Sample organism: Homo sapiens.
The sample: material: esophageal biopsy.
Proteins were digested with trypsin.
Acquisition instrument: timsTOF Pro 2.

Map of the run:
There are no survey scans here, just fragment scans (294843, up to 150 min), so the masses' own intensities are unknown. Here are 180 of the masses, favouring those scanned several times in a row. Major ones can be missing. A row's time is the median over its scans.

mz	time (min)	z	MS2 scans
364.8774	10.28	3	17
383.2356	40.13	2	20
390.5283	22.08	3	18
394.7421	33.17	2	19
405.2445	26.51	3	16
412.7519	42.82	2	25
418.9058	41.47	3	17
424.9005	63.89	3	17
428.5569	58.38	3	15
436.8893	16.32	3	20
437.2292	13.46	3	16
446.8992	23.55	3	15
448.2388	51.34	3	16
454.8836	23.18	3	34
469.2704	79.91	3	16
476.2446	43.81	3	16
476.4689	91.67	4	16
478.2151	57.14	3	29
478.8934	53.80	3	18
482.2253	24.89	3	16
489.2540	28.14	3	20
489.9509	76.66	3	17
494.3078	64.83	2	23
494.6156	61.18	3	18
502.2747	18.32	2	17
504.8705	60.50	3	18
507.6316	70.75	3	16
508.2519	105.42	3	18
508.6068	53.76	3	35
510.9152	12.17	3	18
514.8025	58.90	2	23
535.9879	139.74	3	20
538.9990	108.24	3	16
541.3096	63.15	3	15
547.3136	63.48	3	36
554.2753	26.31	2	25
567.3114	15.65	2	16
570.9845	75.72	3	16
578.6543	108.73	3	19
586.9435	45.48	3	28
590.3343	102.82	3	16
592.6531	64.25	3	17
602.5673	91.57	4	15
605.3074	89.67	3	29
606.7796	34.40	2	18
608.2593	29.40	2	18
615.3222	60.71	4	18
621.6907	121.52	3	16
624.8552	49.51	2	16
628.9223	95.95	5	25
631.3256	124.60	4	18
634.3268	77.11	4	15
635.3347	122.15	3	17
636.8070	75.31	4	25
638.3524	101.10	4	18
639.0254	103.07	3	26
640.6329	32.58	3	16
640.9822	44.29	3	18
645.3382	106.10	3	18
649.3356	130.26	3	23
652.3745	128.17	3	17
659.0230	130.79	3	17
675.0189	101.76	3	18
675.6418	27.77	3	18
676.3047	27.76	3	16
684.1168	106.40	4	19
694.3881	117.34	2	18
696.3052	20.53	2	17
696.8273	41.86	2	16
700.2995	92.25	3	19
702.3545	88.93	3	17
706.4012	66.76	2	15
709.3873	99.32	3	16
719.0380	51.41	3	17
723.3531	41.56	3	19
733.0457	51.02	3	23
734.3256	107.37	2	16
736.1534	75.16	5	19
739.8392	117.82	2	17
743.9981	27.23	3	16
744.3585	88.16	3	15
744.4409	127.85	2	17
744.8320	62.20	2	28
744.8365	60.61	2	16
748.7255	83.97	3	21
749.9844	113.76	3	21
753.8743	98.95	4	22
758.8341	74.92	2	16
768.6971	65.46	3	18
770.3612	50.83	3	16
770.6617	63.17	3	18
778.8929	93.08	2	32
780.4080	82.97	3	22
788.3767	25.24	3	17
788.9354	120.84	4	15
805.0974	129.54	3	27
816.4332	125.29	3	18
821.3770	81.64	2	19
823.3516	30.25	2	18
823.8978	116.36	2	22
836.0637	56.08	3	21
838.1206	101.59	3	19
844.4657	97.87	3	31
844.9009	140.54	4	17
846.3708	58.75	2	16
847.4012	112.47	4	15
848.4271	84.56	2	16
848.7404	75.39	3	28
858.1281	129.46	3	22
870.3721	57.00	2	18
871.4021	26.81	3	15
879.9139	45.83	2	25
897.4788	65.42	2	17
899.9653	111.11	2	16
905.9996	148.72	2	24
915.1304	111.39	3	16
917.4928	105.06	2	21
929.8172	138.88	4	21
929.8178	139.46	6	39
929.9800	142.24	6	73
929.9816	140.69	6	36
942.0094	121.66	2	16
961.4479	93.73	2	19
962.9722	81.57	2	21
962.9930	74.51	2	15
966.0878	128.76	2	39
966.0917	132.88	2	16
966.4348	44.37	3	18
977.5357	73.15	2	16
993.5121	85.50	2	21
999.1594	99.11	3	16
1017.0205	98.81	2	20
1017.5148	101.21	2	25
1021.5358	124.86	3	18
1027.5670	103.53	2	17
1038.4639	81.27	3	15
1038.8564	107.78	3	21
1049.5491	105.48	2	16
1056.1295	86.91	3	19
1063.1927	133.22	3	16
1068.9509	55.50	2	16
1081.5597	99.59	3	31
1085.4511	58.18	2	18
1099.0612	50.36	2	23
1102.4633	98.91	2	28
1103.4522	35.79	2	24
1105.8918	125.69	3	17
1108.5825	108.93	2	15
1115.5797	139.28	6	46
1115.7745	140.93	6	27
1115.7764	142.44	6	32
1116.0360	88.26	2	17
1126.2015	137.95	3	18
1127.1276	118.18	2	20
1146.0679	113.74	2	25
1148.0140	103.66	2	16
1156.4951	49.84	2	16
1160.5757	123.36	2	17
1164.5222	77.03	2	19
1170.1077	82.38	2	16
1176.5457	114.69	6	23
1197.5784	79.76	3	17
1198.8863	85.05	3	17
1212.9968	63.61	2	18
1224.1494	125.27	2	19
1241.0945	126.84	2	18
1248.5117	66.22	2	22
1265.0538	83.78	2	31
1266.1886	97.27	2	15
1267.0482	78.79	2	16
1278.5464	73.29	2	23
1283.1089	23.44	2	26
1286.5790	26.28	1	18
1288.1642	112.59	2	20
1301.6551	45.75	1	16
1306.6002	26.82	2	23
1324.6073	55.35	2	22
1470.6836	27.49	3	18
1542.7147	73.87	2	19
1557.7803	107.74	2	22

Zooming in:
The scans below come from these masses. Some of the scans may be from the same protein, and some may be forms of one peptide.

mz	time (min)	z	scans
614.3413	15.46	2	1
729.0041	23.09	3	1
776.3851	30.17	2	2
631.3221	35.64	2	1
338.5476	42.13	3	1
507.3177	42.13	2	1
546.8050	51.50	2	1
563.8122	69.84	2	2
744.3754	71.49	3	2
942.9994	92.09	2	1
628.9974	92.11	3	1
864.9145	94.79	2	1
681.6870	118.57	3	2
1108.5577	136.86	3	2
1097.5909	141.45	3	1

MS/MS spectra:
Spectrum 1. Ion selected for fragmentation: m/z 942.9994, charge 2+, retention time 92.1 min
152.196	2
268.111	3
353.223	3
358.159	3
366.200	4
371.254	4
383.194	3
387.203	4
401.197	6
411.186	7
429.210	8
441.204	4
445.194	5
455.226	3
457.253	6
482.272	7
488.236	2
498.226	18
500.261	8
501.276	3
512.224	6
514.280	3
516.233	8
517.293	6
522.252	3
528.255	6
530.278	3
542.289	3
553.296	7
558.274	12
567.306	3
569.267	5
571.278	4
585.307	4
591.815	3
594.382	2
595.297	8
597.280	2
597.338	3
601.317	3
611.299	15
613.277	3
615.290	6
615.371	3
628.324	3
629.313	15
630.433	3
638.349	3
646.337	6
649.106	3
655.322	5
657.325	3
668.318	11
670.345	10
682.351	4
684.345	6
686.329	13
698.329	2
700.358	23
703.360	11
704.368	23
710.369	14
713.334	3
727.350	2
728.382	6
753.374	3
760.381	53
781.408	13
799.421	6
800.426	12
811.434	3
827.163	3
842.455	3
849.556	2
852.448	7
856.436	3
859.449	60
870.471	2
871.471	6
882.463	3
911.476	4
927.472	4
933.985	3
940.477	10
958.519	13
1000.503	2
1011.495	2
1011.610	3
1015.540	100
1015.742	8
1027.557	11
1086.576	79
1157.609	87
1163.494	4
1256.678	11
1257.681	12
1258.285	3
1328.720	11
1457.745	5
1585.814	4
Peptide call: LSVEEAVAAGVVGGEIQEK
ID confidence: almost certain, 99%
From: Epiplakin (EPPK1, P58107)
Peak assignments: 358.159 is int VEE, 445.194 is int SVEE, 517.293 is y4, 530.278 is a5, 558.274 is b5, 601.317 is a6, 611.299 is b6-H2O, 628.324 is y5-H2O, 629.313 is b6, 646.337 is y5, 686.329 is y6-NH3, 703.360 is y6, 710.369 is b7-H2O, 728.382 is b7, 760.381 is y7, 781.408 is b8-H2O, 799.421 is b8, 852.448 is b9-H2O, 859.449 is y8, 927.472 is b10, 933.985 is parent-H2O++, 958.519 is y9, 1015.540 is y10, 1086.576 is y11, 1157.609 is y12, 1256.678 is y13, 1257.681 is y13 isotope, 1585.814 is y16

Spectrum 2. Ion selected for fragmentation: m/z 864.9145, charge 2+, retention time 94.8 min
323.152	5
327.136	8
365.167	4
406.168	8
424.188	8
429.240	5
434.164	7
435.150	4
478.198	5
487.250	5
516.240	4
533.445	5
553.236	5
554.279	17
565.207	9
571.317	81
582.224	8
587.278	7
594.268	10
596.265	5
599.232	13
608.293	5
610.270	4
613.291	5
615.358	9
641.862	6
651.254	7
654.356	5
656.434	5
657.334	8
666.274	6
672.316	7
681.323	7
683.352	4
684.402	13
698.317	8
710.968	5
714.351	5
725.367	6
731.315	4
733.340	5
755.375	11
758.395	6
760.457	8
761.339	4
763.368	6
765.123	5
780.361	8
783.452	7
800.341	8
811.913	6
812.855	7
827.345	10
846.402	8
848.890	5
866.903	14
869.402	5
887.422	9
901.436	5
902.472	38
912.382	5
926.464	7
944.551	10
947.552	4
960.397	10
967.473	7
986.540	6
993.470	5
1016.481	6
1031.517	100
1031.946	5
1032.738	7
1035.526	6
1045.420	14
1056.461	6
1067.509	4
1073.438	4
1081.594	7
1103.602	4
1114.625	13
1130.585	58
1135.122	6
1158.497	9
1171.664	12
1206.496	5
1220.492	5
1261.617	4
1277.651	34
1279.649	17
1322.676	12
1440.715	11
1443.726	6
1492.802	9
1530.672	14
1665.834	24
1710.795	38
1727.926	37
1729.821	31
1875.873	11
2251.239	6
Peptide call: NSSYFVEW(diox)IPNNVK
ID confidence: highly likely, 90%
From: Tubulin beta chain (TUBB, P07437) (or a close relative)
Peak assignments: 434.164 is b4-H2O, 435.150 is b4-NH3, 571.317 is y5, 582.224 is b5-NH3, 684.402 is y6, 698.317 is b6, 755.375 is y12-H2O++, 827.345 is b7, 902.472 is y7, 1031.517 is y8, 1045.420 is b8, 1130.585 is y9, 1158.497 is b9, 1277.651 is y10, 1440.715 is y11

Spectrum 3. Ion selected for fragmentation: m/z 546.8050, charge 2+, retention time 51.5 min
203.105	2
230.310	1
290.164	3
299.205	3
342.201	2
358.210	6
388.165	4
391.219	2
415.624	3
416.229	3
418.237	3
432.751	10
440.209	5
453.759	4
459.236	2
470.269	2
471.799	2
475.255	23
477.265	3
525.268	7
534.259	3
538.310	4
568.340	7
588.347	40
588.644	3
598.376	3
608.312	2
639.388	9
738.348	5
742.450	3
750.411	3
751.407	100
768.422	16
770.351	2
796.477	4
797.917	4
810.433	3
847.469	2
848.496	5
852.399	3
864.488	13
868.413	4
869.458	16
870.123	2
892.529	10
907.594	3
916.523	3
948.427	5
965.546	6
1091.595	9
Peptide call: DLLYIGKDR
ID confidence: almost certain, 99%
From: Complement factor B (CFB, P00751)
Peak assignments: 299.205 is int IGK, 342.201 is b3, 418.237 is y3, 432.751 is y7++, 475.255 is y4, 588.347 is y5, 751.407 is y6, 847.469 is y7-NH3, 864.488 is y7

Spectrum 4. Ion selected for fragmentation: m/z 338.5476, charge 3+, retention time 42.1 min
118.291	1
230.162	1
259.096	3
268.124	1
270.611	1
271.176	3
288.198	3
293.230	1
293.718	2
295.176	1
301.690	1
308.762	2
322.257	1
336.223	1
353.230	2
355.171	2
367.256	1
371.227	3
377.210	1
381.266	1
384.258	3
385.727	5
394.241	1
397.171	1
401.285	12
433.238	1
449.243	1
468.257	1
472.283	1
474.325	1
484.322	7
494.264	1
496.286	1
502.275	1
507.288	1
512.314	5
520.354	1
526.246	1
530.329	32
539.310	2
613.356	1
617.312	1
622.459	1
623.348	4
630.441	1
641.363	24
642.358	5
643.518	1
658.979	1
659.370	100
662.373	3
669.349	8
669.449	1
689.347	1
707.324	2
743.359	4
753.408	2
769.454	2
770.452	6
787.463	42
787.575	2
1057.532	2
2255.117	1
Peptide call: LIKEELIR
ID confidence: almost certain, 98%
From: Probable ATP-dependent RNA helicase DDX46 (DDX46, Q7L014) (or a close relative)
Peak assignments: 271.176 is y2-NH3, 288.198 is y2, 371.227 is int IKE, 384.258 is y3-NH3, 385.727 is y6-NH3++, 394.241 is y6++, 401.285 is y3, 484.322 is b4, 512.314 is y4-H2O, 530.329 is y4, 613.356 is b5, 641.363 is y5-H2O, 659.370 is y5, 769.454 is y6-H2O, 770.452 is y6-NH3, 787.463 is y6

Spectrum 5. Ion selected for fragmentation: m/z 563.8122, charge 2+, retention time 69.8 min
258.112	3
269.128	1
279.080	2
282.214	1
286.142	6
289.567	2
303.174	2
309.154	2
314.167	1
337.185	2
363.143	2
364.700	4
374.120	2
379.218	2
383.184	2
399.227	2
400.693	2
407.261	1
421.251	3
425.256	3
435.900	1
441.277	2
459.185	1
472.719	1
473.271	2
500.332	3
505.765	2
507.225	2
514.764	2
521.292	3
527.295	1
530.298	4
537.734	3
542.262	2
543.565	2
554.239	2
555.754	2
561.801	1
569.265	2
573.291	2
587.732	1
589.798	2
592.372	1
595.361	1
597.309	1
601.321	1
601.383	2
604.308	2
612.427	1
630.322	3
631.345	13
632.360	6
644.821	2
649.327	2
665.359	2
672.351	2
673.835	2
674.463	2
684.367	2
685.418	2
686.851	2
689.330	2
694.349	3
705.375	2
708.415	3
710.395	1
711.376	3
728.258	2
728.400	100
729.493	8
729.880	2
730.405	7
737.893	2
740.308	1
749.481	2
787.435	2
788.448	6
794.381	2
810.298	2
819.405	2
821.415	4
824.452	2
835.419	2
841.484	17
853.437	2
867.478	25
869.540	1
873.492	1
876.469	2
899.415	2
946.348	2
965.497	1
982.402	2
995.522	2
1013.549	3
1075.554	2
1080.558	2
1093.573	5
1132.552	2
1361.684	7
Peptide call: DGLLPTGLGQR
ID confidence: almost certain, 99%
From: Epiplakin (EPPK1, P58107)
Peak assignments: 286.142 is b3, 303.174 is y2, 364.700 is y7++, 399.227 is b4, 421.251 is y8++, 473.271 is y4, 530.298 is y5, 597.309 is b6, 631.345 is y6, 710.395 is y7-H2O, 711.376 is y7-NH3, 728.400 is y7, 824.452 is b9, 841.484 is y8

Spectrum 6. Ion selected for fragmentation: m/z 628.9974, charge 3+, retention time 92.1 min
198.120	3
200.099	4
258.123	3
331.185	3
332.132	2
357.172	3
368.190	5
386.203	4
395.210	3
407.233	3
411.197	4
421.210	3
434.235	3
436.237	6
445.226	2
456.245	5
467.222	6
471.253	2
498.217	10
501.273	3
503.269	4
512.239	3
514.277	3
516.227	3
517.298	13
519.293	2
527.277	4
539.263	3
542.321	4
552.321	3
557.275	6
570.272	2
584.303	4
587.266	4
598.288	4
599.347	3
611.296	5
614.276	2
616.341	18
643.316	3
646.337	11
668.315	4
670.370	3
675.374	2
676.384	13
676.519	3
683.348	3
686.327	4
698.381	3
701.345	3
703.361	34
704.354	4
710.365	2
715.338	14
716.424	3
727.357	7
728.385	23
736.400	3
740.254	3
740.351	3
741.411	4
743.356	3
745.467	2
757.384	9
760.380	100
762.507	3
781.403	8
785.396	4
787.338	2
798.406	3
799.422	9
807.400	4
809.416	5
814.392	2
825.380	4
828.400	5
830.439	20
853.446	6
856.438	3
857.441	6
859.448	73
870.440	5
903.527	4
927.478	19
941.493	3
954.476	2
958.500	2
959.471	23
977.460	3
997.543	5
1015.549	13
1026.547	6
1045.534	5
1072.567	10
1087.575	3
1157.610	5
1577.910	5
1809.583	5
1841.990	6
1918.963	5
Same neutral mass as scan 1, in a different charge state and at about the same time. Shared peaks include scan 1's b10, y4, y5, y6, y7, y8, y10 and y12.
Peptide call: LSVEEAVAAGVVGGEIQEK
ID confidence: almost certain, 99%
From: Epiplakin (EPPK1, P58107)
Peak assignments: 386.203 is y3-H2O, 471.253 is y9-NH3++, 517.298 is y4, 611.296 is b6-H2O, 646.337 is y5, 686.327 is y6-NH3, 703.361 is y6, 710.365 is b7-H2O, 728.385 is b7, 743.356 is y7-NH3, 760.380 is y7, 781.403 is b8-H2O, 799.422 is b8, 859.448 is y8, 870.440 is b9, 927.478 is b10, 941.493 is y9-NH3, 997.543 is y10-H2O, 1015.549 is y10, 1026.547 is b11, 1157.610 is y12

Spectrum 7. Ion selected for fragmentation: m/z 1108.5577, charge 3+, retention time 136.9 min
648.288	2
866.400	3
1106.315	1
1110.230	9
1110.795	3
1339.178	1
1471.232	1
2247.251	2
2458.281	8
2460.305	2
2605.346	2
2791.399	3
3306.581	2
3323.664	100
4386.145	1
Peptide call: GAGTVFDAFPDQVAIQLNDTHPALAIPELM(ox)R
ID confidence: about even, 60%
From: Glycogen phosphorylase, liver form (PYGL, P06737), if the peptide is right
Peak assignments: 648.288 is b7, 866.400 is b9, 2458.281 is y22, 2605.346 is y23, 2791.399 is y25, 3323.664 is parent

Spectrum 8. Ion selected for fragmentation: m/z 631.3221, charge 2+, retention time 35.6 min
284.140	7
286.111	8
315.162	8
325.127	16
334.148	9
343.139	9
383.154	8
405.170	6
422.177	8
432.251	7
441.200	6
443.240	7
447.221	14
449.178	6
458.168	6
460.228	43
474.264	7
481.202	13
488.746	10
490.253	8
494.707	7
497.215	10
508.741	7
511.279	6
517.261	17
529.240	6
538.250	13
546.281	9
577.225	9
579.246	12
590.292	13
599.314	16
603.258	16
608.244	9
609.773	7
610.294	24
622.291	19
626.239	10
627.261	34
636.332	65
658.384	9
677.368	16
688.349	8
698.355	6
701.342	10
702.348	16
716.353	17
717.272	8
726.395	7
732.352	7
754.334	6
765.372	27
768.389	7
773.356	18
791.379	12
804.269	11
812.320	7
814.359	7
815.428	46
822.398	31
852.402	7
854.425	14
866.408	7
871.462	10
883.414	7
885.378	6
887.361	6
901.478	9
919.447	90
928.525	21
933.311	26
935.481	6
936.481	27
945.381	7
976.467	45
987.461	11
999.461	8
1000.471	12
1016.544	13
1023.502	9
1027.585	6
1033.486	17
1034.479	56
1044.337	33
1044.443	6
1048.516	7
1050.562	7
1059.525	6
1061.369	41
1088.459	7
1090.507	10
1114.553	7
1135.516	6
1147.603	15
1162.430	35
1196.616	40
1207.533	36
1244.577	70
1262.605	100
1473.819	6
Peptide call: M(ox)SVIVQAPSGEK
ID confidence: highly likely, 90%
From: Phospholipid-transporting ATPase IF (ATP11B, Q9Y2G3)
Peak assignments: 315.162 is y3-H2O, 334.148 is b3, 447.221 is b4, 517.261 is y5, 698.355 is y7-H2O, 716.353 is y7, 815.428 is y8, 928.525 is y9, 1027.585 is y10

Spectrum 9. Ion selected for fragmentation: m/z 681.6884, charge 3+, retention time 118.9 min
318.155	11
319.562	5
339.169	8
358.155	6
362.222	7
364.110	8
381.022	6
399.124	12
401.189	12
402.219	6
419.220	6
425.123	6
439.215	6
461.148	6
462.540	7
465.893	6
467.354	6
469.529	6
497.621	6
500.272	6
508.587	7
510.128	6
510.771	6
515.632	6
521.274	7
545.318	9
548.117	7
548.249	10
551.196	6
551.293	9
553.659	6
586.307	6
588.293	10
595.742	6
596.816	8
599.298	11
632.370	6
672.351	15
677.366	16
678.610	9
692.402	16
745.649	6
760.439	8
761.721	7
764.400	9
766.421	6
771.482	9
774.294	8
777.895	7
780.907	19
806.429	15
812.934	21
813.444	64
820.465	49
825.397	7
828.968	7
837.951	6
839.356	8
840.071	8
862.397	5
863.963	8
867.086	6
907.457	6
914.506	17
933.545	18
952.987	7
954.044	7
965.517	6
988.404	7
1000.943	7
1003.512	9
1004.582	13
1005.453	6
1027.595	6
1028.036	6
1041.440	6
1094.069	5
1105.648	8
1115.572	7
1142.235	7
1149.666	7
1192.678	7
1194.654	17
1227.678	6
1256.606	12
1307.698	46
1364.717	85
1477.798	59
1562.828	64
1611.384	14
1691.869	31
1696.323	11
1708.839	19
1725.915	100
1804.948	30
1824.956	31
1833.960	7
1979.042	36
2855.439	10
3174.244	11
Peptide call: M(ox)AVTFIGN(deam)STAIQELFKR
ID confidence: almost certain, 98%
From: Tubulin beta chain (TUBB, P07437)
Peak assignments: 401.189 is b4-H2O, 402.219 is y6-NH3++, 548.249 is b5-H2O, 692.402 is y5, 812.934 is y14++, 820.465 is y6, 933.545 is y7, 1004.582 is y8, 1105.648 is y9, 1192.678 is y10, 1307.698 is y11, 1364.717 is y12, 1477.798 is y13, 1725.915 is y15, 1804.948 is b17-CH4SO, 1824.956 is y16

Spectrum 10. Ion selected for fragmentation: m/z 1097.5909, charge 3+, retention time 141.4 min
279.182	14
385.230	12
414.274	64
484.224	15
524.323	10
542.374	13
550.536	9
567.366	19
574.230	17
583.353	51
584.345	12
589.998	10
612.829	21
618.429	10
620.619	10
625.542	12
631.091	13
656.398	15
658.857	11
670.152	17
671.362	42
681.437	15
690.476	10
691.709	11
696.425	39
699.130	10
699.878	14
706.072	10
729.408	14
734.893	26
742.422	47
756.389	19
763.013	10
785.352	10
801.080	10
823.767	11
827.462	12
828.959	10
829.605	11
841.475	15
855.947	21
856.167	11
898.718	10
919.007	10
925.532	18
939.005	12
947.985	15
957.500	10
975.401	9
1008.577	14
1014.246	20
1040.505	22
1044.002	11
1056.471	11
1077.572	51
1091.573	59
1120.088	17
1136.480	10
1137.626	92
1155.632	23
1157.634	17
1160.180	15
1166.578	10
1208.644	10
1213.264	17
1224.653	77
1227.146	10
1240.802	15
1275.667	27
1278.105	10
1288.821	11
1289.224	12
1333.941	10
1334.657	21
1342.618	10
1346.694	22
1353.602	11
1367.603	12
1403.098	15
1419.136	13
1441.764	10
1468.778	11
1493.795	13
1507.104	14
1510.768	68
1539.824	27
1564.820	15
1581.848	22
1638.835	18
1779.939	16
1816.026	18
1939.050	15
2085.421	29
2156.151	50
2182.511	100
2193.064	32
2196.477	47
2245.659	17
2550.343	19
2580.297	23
Peptide call: LLDAGIITQETLEALAQGTQSPAQVAEQPAVK
ID confidence: highly likely, 90%
From: Epiplakin (EPPK1, P58107)
Peak assignments: 414.274 is y4, 583.353 is b6, 612.829 is y12++, 671.362 is y6, 696.425 is b7, 742.422 is y7, 841.475 is y8, 925.532 is b9, 939.005 is y19-NH3++, 1091.573 is parent-H2O+++, 1137.626 is y11, 1155.632 is b11, 1224.653 is y12, 1468.778 is b14, 1510.768 is y15, 1564.820 is b15-NH3, 1581.848 is b15, 1638.835 is y16, 1939.050 is b19

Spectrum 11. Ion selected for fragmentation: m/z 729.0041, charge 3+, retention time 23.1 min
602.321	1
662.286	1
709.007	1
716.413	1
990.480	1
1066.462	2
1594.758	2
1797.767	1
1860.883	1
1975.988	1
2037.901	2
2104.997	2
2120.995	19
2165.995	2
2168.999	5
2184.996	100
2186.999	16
Peptide call: GRMSM(diox)KEVDEQM(ox)LNVQNK
ID confidence: less likely, 20%
Alternative assignments: GRM(diox)SMKEVDEQM(ox)LNVQNK - less likely, 20%
The peaks do not settle the modification site.
From: Tubulin beta chain (TUBB, P07437) (or a close relative), if the peptide is right
Peak assignments, taking the likeliest candidate: 602.321 is y5, 662.286 is b11++, 1066.462 is b9, 2184.996 is parent

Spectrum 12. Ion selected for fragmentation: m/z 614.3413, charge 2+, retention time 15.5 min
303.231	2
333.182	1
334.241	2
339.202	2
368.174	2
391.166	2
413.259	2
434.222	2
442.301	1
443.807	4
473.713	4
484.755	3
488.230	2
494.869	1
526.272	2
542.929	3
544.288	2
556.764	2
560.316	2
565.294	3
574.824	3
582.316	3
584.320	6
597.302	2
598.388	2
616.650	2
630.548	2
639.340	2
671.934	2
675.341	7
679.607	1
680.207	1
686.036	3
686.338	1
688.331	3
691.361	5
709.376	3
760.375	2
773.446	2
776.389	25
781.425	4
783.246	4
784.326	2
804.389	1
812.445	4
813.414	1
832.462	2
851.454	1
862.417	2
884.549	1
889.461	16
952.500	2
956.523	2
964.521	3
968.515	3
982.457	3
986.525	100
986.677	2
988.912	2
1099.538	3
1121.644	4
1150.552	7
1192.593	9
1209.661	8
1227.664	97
Peptide call: (ac)-AKPLTDQEKR
ID confidence: almost certain, 98%
From: Glycogen phosphorylase, liver form (PYGL, P06737)
Peak assignments: 339.202 is b3, 560.316 is y4, 675.341 is y5, 776.389 is y6, 968.515 is y8-H2O, 986.525 is y8, 1227.664 is parent

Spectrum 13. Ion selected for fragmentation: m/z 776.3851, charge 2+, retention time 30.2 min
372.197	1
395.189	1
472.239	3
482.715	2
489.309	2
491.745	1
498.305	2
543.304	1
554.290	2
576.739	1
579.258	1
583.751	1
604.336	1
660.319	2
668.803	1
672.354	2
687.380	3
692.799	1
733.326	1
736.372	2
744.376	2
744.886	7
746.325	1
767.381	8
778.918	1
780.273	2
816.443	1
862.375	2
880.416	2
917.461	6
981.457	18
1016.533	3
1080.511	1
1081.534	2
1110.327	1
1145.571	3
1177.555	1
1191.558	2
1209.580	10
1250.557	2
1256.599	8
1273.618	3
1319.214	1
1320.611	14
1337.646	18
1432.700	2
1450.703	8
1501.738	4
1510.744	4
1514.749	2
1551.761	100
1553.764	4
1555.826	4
Peptide call: TLQEVTEM(ox)DSVKR
ID confidence: almost certain, 99%
From: Epiplakin (EPPK1, P58107)
Peak assignments: 472.239 is b4, 482.715 is y8-NH3++, 489.309 is y4, 554.290 is b5-NH3, 604.336 is y5, 660.319 is y11-H2O++, 672.354 is b6, 687.380 is y6-CH4SO, 767.381 is parent-H2O++, 880.416 is y7, 917.461 is y8-CH4SO, 981.457 is y8, 1016.533 is y9-CH4SO, 1145.571 is y10-CH4SO, 1191.558 is y10-H2O, 1209.580 is y10, 1320.611 is y11-NH3, 1337.646 is y11, 1432.700 is y12-H2O, 1450.703 is y12, 1551.761 is parent

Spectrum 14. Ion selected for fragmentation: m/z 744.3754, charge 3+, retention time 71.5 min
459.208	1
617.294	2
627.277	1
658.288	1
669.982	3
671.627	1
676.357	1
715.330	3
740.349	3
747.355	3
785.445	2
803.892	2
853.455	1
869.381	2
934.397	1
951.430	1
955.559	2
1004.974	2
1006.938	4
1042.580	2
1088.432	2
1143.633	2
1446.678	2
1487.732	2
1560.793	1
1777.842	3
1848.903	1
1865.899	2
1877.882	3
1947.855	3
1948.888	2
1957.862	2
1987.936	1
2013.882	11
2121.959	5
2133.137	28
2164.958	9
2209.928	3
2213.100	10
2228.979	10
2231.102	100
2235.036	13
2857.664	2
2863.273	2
Peptide call: RQVS(ph)ASELHTSGILGPETLR
ID confidence: about even, 45%
Alternative assignments: RQVSAS(ph)ELHTSGILGPETLR - about even, 40%
The peaks do not settle the modification site.
From: Epiplakin (EPPK1, P58107)
Peak assignments, taking the likeliest candidate: 658.288 is b12-H2O++, 715.330 is b13-NH3++, 785.445 is y7, 853.455 is b8-H3PO4, 934.397 is b8-NH3, 951.430 is b8, 955.559 is y9, 1042.580 is y10, 1143.633 is y11, 1446.678 is b13, 2231.102 is parent

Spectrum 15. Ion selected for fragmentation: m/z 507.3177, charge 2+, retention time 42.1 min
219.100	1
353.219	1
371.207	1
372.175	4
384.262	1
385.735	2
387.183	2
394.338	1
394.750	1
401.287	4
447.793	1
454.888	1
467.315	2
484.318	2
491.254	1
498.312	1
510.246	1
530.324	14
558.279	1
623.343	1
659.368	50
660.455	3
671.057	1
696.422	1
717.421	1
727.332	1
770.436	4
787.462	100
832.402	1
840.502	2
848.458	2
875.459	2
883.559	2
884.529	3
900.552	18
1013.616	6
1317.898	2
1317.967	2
Same neutral mass as scan 4, in a different charge state and at about the same time. Shared peaks include that scan's b4, y3, y4, y5 and y6.
Peptide call: LIKEELIR
ID confidence: almost certain, 98%
From: Probable ATP-dependent RNA helicase DDX46 (DDX46, Q7L014) (or a close relative)
Peak assignments: 372.175 is int EEL, 384.262 is y3-NH3, 387.183 is int KEE, 401.287 is y3, 484.318 is b4, 498.312 is parent-H2O++, 530.324 is y4, 659.368 is y5, 770.436 is y6-NH3, 787.462 is y6, 900.552 is y7

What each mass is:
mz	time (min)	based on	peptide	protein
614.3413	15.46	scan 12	(ac)-AKPLTDQEKR	PYGL
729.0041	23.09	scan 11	GRMSM(diox)KEVDEQM(ox)LNVQNK (only a guess)	TUBB (or a close relative), if the peptide is right
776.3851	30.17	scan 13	TLQEVTEM(ox)DSVKR	EPPK1
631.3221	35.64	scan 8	M(ox)SVIVQAPSGEK	ATP11B
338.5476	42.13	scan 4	LIKEELIR	DDX46 (or a close relative)
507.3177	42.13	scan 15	LIKEELIR	DDX46 (or a close relative)
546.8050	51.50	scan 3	DLLYIGKDR	CFB
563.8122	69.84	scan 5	DGLLPTGLGQR	EPPK1
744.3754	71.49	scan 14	RQVS(ph)ASELHTSGILGPETLR (site uncertain)	EPPK1
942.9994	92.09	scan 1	LSVEEAVAAGVVGGEIQEK	EPPK1
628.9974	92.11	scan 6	LSVEEAVAAGVVGGEIQEK	EPPK1
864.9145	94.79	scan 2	NSSYFVEW(diox)IPNNVK	TUBB (or a close relative)
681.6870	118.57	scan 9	M(ox)AVTFIGN(deam)STAIQELFKR	TUBB
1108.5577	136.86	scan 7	GAGTVFDAFPDQVAIQLNDTHPALAIPELM(ox)R (uncertain)	PYGL, if the peptide is right
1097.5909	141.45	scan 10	LLDAGIITQETLEALAQGTQSPAQVAEQPAVK	EPPK1

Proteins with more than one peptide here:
- Scans 1, 5, 6, 10, 13 and 14: 5 peptides of Epiplakin (EPPK1, P58107). These scans cover residues 1208-1239, 1268-1278, 2281-2299, 2715-2734 and 2742-2754 of its 5088 residues.
- Scans 2 and 9: 2 peptides of Tubulin beta chain (TUBB, P07437). These scans cover residues 337-350 and 363-380 of its 444 residues. 1 of the peptides could also come from a close relative. Scan 11 may belong here too.